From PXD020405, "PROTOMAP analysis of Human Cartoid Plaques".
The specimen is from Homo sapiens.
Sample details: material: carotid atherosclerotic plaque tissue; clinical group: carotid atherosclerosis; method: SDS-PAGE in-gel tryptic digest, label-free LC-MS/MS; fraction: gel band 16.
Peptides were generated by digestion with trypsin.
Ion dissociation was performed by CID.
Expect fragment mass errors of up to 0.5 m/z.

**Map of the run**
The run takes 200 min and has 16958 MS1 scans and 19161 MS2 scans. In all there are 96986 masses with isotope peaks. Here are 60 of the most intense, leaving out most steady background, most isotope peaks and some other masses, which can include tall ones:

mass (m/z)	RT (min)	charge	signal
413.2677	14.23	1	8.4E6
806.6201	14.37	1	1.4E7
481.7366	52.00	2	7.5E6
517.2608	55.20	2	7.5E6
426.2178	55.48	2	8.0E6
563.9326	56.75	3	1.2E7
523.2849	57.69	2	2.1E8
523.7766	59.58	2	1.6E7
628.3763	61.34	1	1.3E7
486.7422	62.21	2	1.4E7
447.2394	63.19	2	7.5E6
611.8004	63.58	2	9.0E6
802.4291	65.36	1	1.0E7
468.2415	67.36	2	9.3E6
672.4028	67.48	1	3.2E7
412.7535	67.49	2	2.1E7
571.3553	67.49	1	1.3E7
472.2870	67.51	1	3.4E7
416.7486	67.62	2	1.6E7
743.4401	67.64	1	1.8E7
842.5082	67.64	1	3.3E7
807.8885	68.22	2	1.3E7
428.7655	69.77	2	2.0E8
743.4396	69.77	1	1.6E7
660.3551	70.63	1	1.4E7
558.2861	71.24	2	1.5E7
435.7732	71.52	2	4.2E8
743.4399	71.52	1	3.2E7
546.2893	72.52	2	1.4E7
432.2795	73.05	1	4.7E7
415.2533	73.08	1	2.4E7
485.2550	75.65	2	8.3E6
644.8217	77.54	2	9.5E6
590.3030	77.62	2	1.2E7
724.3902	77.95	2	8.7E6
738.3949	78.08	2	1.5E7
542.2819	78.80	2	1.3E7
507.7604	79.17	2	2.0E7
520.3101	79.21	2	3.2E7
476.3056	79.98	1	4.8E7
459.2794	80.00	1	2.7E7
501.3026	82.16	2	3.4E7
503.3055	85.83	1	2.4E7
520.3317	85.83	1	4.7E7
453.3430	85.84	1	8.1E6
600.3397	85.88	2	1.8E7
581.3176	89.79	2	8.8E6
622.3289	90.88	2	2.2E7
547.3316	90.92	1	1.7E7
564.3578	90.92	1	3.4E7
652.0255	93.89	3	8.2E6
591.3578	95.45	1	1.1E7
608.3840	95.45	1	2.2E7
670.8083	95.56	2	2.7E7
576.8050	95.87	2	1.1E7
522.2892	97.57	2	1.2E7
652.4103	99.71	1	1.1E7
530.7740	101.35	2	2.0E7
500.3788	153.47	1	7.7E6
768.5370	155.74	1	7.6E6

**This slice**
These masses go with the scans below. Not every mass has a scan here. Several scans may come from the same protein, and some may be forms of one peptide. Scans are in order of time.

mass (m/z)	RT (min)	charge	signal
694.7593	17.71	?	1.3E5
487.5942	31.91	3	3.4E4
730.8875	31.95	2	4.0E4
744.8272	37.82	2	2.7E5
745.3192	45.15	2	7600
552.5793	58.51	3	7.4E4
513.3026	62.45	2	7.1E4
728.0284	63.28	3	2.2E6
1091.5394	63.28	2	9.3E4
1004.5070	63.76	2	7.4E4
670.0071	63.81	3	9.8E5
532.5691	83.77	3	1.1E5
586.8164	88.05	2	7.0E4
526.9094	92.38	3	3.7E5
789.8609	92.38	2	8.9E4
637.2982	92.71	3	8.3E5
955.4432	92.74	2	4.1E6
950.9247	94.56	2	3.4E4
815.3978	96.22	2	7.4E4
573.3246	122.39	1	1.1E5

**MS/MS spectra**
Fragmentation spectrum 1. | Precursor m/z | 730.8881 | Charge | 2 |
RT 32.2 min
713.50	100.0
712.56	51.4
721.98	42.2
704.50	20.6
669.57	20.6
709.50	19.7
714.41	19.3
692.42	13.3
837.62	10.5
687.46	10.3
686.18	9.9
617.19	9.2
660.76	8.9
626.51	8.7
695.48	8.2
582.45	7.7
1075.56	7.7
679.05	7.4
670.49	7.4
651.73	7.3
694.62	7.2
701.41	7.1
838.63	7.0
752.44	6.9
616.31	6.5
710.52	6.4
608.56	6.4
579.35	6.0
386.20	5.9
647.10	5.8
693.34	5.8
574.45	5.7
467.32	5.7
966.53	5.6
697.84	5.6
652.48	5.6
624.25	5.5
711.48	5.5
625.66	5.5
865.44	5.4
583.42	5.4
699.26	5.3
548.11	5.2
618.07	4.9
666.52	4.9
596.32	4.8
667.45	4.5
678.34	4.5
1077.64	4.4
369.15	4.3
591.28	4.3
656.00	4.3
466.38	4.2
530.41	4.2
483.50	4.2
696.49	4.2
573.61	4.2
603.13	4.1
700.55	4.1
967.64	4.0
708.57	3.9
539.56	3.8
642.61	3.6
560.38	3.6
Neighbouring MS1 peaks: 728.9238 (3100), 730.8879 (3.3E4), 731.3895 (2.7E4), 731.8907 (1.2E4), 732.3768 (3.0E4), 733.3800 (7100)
What each peak is:
mz,ion
721.98,p-H2O²⁺
709.50,b6
692.42,b6-NH3
837.62,b7
1075.56,y10
838.63,b7 13C
752.44,y7
710.52,b6 13C
579.35,b5-NH3
386.20,b3
693.34,b6-NH3 13C
966.53,b8
624.25,y6
865.44,y8
596.32,b5
1077.64,b9-NH3
369.15,b3-NH3
466.38,b4-NH3
967.64,b8 13C
Proposed peptide: QTRPILKEQSSSS
Assignment confidence: confident, 99%

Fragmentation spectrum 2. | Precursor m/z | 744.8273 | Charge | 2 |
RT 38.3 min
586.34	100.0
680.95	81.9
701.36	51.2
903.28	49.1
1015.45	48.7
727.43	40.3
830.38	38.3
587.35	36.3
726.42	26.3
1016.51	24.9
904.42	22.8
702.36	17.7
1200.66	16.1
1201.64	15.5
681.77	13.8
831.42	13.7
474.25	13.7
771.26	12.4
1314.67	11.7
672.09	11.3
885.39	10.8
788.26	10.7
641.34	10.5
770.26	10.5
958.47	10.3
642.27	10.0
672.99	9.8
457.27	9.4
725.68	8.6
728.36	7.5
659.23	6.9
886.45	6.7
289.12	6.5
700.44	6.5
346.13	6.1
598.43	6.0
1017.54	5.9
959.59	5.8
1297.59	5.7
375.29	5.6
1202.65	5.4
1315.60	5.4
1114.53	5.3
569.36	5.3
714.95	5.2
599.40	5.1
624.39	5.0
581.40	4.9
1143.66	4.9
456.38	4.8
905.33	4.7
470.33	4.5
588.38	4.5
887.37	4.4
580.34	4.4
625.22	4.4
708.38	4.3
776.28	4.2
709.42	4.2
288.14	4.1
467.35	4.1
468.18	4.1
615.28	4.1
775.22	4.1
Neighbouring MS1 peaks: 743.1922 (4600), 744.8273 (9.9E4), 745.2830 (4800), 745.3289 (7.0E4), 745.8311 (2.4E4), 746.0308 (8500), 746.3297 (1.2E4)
What each peak is:
mz,ion
586.34,y5
680.95,y12²⁺
701.36,y6
903.28,b9
1015.45,y9
830.38,y7
587.35,y5 13C
1016.51,y9 13C
904.42,b9 13C
702.36,y6 13C
1200.66,y11
831.42,y7 13C
474.25,b5
771.26,b8-NH3
1314.67,b13
885.39,b9-H2O
788.26,b8
641.34,b7-H2O
770.26,b8-H2O
958.47,y8
457.27,b5-NH3
659.23,b7
289.12,b3
346.13,b4
959.59,y8 13C
1297.59,b13-NH3
375.29,y3
1315.60,b13 13C
1114.53,b11
569.36,y5-NH3
1143.66,y10
288.14,y2
Proposed peptide: GAC(cam)GQGQEDPNSLR
Assignment confidence: confident, 99%

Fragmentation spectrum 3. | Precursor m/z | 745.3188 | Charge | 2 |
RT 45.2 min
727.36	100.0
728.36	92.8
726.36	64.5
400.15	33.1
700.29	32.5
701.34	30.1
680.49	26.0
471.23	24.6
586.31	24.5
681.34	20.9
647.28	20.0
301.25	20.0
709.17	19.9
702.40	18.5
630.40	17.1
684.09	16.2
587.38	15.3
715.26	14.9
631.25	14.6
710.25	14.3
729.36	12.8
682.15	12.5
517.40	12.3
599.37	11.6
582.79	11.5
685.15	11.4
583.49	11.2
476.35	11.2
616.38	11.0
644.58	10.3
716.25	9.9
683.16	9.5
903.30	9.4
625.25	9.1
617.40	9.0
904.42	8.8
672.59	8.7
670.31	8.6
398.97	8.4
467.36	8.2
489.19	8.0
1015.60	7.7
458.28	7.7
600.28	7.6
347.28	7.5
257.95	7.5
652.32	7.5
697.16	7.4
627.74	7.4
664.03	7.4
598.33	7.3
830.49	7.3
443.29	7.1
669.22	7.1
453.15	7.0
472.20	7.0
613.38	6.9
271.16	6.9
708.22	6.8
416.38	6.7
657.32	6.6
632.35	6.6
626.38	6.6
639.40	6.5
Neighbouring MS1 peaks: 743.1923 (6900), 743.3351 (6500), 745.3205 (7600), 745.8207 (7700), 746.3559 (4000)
Relative to scan 2, this peptide measures about 0.98 Da heavier. Shared peaks include scan 2's y5, y7 and y9.
What each peak is:
mz,ion
586.31,y5
489.19,y4
1015.60,y9
458.28,b5-NH3
830.49,y7
Proposed peptide: GAC(cam)GQ(deam)GQEDPNSLR
Assignment confidence: likely, 80%

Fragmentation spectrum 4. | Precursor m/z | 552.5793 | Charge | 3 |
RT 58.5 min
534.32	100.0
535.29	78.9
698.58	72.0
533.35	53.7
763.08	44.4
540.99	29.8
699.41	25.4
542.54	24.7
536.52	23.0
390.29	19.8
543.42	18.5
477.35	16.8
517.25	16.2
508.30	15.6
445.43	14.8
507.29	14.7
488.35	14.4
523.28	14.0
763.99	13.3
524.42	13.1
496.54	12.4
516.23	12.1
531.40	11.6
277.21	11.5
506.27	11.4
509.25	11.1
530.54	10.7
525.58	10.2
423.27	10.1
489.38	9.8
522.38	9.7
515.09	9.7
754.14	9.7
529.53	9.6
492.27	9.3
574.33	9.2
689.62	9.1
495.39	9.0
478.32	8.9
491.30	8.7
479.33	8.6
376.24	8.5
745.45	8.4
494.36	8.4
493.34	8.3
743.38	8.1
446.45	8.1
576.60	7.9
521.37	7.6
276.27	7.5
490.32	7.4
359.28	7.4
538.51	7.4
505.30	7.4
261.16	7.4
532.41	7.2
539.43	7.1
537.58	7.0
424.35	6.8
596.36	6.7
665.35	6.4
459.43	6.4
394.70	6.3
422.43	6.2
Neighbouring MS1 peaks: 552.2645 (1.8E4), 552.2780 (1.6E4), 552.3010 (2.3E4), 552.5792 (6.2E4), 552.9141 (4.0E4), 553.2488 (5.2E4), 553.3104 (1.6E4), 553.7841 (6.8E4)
What each peak is:
mz,ion
698.58,y11²⁺
763.08,y12²⁺
496.54,b8²⁺
423.27,y3
376.24,b3
576.60,y9²⁺
505.30,b4
261.16,b2
665.35,y5
Proposed peptide: MEDETQKELETM(ox)R
Assignment confidence: confident, 99%

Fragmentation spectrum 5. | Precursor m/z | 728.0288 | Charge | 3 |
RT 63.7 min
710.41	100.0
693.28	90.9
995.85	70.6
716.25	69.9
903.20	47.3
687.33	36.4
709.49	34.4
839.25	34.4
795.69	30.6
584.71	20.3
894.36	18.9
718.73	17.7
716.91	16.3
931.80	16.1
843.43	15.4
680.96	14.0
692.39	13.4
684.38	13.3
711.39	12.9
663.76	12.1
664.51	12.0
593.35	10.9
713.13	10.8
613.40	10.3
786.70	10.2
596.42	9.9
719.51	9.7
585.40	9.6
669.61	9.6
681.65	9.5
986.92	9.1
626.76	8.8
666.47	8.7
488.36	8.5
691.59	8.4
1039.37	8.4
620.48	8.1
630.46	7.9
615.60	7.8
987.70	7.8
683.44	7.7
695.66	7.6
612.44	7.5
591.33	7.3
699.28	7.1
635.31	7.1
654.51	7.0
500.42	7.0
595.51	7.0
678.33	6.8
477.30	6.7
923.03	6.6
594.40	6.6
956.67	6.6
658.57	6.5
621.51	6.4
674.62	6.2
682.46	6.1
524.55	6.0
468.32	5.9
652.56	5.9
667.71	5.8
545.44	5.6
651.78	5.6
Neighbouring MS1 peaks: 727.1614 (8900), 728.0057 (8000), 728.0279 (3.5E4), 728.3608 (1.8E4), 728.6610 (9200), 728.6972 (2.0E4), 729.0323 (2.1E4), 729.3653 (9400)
What each peak is:
mz,ion
693.28,b19³⁺
995.85,b18²⁺
903.20,b16²⁺
709.49,b6
839.25,b15²⁺
795.69,b14²⁺
931.80,b17²⁺
692.39,b6-NH3
593.35,y6
596.42,b5
1039.37,b19²⁺
591.33,b10²⁺
678.33,b12²⁺
Proposed peptide: QTRPILKEQSSSSFSQGQSS
Assignment confidence: confident, 99%

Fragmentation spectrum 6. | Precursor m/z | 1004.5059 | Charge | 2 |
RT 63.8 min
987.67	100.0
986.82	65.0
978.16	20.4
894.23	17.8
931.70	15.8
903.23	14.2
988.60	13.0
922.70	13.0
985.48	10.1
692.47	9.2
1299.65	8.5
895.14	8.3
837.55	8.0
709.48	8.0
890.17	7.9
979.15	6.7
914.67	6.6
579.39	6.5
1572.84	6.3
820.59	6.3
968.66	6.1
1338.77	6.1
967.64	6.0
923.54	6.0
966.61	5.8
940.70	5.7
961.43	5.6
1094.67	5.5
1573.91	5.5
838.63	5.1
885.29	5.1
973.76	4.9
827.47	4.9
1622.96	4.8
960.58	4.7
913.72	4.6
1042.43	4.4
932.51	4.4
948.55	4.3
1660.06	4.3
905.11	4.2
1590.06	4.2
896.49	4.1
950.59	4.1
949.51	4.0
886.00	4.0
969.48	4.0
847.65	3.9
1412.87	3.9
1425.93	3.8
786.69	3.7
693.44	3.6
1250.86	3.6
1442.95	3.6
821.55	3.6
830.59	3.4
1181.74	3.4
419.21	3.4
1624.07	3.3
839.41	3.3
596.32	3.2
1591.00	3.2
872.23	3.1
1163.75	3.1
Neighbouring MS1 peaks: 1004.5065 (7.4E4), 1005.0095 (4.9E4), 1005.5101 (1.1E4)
Compared with scan 5, the neutral mass is about 174.07 Da lighter. Shared peaks include scan 5's b5, b6 and b16²⁺. Moved by the same mass: scan 5's y6 to 419.21 (y4 here).
What each peak is:
mz,ion
894.23,b16-H2O²⁺
931.70,b17²⁺ or y17-H2O²⁺
903.23,b16²⁺
922.70,b17-H2O²⁺
692.47,b6-NH3
1299.65,y12
837.55,b7
709.48,b6
890.17,y16²⁺
579.39,b5-NH3
1572.84,b14-NH3
820.59,b7-NH3
1338.77,b12-NH3
966.61,b8
940.70,y17²⁺
1094.67,b9
1573.91,b14-NH3 13C
838.63,b7 13C
827.47,y8
1622.96,y15
1042.43,y10
948.55,b8-H2O
896.49,y9-H2O
693.44,b6-NH3 13C
1250.86,b11-H2O
1442.95,b13
821.55,b7-NH3 13C
1181.74,b10
419.21,y4
1624.07,y15 13C
596.32,b5
1163.75,b10-H2O
Proposed peptide: QTRPILKEQSSSSFSQGQ
Assignment confidence: confident, 99%

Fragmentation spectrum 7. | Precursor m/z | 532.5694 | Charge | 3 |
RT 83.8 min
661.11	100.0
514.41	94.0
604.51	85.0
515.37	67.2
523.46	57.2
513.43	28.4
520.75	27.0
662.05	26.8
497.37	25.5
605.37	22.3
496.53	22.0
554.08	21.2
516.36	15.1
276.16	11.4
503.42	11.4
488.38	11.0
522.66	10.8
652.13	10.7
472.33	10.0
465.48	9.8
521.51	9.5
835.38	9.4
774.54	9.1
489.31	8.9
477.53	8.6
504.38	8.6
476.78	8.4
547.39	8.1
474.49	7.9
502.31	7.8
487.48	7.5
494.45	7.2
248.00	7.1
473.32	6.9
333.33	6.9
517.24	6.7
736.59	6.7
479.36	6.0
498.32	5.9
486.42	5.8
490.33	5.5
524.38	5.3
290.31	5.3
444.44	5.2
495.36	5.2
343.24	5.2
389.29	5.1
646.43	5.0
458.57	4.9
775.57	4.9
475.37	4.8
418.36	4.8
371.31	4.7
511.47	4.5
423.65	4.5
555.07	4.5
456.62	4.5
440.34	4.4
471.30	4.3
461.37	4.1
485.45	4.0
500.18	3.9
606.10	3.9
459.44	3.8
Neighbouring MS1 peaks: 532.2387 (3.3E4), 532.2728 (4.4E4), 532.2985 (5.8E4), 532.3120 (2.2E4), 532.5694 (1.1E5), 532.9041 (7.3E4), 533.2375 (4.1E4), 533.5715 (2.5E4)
What each peak is:
mz,ion
661.11,b11²⁺
604.51,b10²⁺
276.16,y2
472.33,b4-NH3
389.29,y3
471.30,b4-H2O
Proposed peptide: NC(cam)LTN(deam)FHGM(ox)DLTR
Assignment confidence: unlikely, 30%
Next best: N(deam)C(cam)LTNFHGM(ox)DLTR (unlikely, 15%)

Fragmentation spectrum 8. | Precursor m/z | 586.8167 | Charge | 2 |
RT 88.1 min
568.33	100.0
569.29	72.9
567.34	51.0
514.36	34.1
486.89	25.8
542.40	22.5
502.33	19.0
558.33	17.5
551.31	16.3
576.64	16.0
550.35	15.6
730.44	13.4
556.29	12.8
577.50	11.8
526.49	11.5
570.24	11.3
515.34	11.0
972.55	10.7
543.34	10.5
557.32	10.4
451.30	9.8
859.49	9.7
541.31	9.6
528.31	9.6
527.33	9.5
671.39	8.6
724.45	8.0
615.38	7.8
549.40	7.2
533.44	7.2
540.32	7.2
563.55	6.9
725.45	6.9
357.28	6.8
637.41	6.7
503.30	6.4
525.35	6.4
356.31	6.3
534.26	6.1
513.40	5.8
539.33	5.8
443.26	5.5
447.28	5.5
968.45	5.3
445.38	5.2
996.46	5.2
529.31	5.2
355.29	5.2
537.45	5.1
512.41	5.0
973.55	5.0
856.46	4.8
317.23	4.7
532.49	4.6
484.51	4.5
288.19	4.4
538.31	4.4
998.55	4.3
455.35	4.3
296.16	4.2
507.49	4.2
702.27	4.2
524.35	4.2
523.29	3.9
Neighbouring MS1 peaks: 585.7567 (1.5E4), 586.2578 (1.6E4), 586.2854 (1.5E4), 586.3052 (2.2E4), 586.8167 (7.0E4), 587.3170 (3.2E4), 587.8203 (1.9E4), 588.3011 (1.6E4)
What each peak is:
mz,ion
558.33,b5
615.38,y6
540.32,b5-H2O
445.38,y4
856.46,b8
317.23,y3
998.55,b10
Proposed peptide: DEIEAAVKAAR
Assignment confidence: probable, 90%

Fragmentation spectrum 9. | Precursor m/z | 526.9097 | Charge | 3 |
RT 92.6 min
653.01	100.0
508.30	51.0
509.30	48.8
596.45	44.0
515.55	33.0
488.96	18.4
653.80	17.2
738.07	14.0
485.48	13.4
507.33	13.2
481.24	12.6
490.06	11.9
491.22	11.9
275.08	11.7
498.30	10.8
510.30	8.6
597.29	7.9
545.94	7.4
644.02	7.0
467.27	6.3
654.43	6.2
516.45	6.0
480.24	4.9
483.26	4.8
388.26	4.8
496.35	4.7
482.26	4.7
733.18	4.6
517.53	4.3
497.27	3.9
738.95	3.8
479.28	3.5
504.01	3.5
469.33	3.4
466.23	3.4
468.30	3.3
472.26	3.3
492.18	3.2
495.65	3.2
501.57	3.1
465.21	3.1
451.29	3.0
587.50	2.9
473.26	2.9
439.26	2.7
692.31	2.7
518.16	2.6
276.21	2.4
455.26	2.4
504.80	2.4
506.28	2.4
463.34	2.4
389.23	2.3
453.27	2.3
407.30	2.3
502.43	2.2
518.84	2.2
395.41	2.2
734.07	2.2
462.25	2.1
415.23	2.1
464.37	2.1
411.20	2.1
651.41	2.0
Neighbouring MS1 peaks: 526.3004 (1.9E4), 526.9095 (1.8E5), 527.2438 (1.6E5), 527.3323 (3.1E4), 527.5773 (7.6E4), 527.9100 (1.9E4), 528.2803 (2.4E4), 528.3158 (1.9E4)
What each peak is:
mz,ion
653.01,y11²⁺
596.45,y10²⁺
488.96,y8²⁺ or y12³⁺
275.08,b2
388.26,b3
692.31,y6
Proposed peptide: NC(cam)LTNFHGMDLTR
Assignment confidence: confident, 99%

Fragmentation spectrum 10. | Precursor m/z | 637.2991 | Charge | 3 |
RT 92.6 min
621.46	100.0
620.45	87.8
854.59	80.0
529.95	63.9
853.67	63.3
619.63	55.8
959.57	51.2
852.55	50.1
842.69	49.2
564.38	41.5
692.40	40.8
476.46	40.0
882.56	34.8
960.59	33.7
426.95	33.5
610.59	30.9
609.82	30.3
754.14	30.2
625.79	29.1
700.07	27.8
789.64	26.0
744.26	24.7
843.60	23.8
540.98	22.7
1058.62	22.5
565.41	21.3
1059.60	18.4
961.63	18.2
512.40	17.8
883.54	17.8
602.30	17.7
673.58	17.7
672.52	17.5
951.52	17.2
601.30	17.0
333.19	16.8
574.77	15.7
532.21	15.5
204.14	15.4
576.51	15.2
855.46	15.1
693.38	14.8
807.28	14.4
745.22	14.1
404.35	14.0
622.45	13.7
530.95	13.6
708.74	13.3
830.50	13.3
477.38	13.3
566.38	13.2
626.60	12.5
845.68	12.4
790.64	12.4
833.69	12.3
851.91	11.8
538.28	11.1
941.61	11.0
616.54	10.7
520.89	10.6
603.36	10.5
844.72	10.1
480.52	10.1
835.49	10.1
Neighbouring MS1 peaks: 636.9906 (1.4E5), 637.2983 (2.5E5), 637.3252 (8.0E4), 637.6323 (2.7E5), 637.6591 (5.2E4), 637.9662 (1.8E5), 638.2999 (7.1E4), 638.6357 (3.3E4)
What each peak is:
mz,ion
529.95,b10²⁺
619.63,y11²⁺
959.57,b9
852.55,y7
842.69,y15²⁺
564.38,y5
692.40,y6
476.46,y8²⁺
882.56,b16²⁺
960.59,b9 13C
426.95,y7²⁺
609.82,b11²⁺
754.14,b13²⁺
700.07,y12²⁺
789.64,b14²⁺
540.98,y9²⁺
1058.62,b10
1059.60,b10 13C
512.40,b5
672.52,b6
951.52,y8
333.19,y3
204.14,y2
576.51,y10²⁺
693.38,y6 13C
404.35,y4
830.50,b8
520.89,b10-H2O²⁺
480.52,b9²⁺
Proposed peptide: LLATLC(cam)SAEVC(cam)QC(cam)AEGK
Assignment confidence: confident, 99%

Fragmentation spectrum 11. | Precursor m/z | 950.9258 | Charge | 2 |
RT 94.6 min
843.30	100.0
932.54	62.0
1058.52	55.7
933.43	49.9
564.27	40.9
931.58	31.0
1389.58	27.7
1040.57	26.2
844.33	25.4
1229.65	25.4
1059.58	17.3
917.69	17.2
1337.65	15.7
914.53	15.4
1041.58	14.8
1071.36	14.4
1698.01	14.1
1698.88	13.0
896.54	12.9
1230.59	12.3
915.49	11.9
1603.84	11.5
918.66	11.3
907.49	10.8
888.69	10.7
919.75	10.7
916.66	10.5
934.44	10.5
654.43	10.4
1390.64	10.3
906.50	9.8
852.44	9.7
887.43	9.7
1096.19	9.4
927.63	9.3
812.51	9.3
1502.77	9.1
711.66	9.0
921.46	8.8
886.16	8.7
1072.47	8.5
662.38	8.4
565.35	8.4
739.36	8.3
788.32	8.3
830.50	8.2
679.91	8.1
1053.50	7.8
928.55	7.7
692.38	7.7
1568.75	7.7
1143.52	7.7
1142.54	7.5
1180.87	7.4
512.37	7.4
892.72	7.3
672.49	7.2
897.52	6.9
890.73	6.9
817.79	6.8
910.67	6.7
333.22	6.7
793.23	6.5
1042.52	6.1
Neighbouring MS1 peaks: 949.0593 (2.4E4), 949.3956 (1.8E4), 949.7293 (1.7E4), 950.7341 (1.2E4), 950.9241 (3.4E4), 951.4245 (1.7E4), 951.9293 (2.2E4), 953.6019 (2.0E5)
Against scan 10, this peptide measures about 9.04 Da lighter. The peaks in common include scan 10's b5, b6, b8, b10, y3, y5 and y6. Moved by the same mass: scan 10's y7 to 843.30.
What each peak is:
mz,ion
843.30,y7
1058.52,b10
564.27,y5
931.58,a9
1389.58,y12
1040.57,b10-H2O
844.33,y7 13C
1229.65,y11
1059.58,b10 13C
1337.65,b12
1041.58,b10-H2O 13C
1071.36,y9
1230.59,y11 13C
1603.84,y14
654.43,b6-H2O
1390.64,y12 13C
812.51,b8-H2O
1502.77,y13
1072.47,y9 13C
565.35,y5 13C
830.50,b8
1053.50,y9-H2O
692.38,y6
1568.75,b14
1142.54,y10
512.37,b5
672.49,b6
333.22,y3
Proposed peptide: LLATLC(cam)SAEVC(triox)QC(cam)AEGK
Assignment confidence: probable, 90%

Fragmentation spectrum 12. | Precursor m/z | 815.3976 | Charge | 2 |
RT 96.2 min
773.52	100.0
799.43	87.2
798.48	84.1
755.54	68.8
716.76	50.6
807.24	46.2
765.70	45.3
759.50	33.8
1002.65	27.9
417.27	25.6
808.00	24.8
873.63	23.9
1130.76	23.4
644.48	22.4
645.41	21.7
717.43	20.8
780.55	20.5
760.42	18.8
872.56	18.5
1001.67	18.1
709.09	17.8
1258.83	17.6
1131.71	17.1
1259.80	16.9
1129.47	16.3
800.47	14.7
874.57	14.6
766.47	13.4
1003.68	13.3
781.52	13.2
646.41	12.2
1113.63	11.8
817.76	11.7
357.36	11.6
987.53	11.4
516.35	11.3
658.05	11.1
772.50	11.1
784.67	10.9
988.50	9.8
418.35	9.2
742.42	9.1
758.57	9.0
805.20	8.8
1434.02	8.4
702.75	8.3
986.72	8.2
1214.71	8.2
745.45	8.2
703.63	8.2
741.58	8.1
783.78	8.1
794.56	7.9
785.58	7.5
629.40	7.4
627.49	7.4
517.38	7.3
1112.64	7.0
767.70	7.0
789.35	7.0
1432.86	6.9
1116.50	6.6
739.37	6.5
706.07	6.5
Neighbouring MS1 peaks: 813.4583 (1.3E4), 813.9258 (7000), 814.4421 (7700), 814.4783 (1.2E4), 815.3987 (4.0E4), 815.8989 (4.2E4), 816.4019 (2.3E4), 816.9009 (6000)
What each peak is:
mz,ion
716.76,y11²⁺
759.50,y6
417.27,y3
644.48,y5
760.42,y6 13C
872.56,y7
1001.67,y8
516.35,y4
418.35,y3 13C
742.42,y6-NH3
627.49,y5-NH3
1112.64,y9-NH3
Proposed peptide: TPC(pam)QQELDQVLER
Assignment confidence: likely, 70%

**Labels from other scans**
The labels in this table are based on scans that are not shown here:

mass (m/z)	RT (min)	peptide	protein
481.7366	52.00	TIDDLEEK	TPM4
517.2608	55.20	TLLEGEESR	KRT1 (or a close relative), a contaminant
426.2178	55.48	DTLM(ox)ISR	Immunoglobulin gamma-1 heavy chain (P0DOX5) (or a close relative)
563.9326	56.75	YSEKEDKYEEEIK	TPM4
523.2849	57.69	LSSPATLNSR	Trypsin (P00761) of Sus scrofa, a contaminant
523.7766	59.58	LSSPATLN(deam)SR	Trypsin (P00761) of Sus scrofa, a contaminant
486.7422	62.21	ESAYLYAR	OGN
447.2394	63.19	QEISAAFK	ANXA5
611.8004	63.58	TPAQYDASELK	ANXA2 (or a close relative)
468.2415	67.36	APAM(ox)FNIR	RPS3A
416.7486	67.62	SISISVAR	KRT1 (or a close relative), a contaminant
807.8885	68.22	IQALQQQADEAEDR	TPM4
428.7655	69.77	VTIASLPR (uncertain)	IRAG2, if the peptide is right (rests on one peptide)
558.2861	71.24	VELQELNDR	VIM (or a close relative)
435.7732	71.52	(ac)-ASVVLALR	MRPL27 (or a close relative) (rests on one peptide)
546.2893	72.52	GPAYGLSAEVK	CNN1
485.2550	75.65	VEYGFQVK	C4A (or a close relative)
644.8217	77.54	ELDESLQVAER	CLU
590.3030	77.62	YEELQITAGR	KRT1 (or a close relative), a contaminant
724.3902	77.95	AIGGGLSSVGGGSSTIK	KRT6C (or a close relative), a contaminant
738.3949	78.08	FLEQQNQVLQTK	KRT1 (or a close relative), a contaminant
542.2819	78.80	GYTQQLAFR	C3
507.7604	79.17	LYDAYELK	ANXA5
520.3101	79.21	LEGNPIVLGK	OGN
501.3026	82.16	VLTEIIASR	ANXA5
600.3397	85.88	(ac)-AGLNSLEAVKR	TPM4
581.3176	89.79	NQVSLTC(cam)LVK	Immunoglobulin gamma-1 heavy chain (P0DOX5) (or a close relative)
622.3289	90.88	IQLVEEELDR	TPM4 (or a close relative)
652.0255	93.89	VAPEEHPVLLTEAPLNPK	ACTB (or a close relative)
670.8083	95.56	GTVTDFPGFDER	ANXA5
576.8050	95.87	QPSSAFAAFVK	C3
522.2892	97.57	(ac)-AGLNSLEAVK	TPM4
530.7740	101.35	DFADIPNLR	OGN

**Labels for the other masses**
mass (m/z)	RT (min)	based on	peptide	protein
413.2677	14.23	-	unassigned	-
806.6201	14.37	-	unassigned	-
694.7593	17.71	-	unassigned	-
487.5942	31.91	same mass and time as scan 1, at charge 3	QTRPILKEQSSSS	KRT16 (or a close relative), a contaminant
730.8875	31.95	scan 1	QTRPILKEQSSSS	KRT16 (or a close relative), a contaminant
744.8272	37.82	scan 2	GAC(cam)GQGQEDPNSLR	HTRA1
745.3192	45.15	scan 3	GAC(cam)GQ(deam)GQEDPNSLR (uncertain)	HTRA1, if the peptide is right
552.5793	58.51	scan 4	MEDETQKELETM(ox)R	PITPNB
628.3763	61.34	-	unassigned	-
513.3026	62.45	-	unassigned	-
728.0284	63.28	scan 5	QTRPILKEQSSSSFSQGQSS	KRT16 (or a close relative), a contaminant
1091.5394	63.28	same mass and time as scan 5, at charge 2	QTRPILKEQSSSSFSQGQSS	KRT16 (or a close relative), a contaminant
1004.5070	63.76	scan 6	QTRPILKEQSSSSFSQGQ	KRT16 (or a close relative), a contaminant
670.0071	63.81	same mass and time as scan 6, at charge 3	QTRPILKEQSSSSFSQGQ	KRT16 (or a close relative), a contaminant
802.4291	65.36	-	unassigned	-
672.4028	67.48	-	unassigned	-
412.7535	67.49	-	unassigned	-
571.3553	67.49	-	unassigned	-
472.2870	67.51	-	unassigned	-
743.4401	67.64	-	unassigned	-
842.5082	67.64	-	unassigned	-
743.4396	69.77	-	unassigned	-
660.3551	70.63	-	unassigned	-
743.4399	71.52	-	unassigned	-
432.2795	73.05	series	probably an ethoxylated polymer, in a series 44.026 Da apart in neutral mass	-
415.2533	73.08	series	probably an ethoxylated polymer, in a series 44.026 Da apart in neutral mass	-
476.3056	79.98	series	probably an ethoxylated polymer, in a series 44.026 Da apart in neutral mass	-
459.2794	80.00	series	probably an ethoxylated polymer, in a series 44.026 Da apart in neutral mass	-
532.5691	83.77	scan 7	NC(cam)LTN(deam)FHGM(ox)DLTR (only a guess)	RPS3A, if the peptide is right
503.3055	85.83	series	probably an ethoxylated polymer, in a series 44.026 Da apart in neutral mass	-
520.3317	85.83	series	probably an ethoxylated polymer, in a series 44.026 Da apart in neutral mass	-
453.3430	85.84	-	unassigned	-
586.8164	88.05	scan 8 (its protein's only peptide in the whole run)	DEIEAAVKAAR	ALDH8A1 (rests on one peptide)
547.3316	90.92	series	probably an ethoxylated polymer, in a series 44.026 Da apart in neutral mass	-
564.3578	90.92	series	probably an ethoxylated polymer, in a series 44.026 Da apart in neutral mass	-
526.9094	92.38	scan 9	NC(cam)LTNFHGMDLTR	RPS3A
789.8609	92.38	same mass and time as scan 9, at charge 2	NC(cam)LTNFHGMDLTR	RPS3A
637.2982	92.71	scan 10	LLATLC(cam)SAEVC(cam)QC(cam)AEGK	C4A (or a close relative)
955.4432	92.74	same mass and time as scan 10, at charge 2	LLATLC(cam)SAEVC(cam)QC(cam)AEGK	C4A (or a close relative)
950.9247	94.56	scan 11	LLATLC(cam)SAEVC(triox)QC(cam)AEGK	C4A (or a close relative)
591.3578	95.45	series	probably an ethoxylated polymer, in a series 44.026 Da apart in neutral mass	-
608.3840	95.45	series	probably an ethoxylated polymer, in a series 44.026 Da apart in neutral mass	-
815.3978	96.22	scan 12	TPC(pam)QQELDQVLER (uncertain)	IGFBP2, if the peptide is right
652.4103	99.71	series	probably an ethoxylated polymer, in a series 44.026 Da apart in neutral mass	-
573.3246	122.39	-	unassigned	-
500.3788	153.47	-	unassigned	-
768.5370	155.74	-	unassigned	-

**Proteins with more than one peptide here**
- Scans 1, 5 and 6: 3 peptides of Keratin, type I cytoskeletal 16 (KRT16, P08779), a common contaminant. These scans cover residues 454-473 of its 473 residues.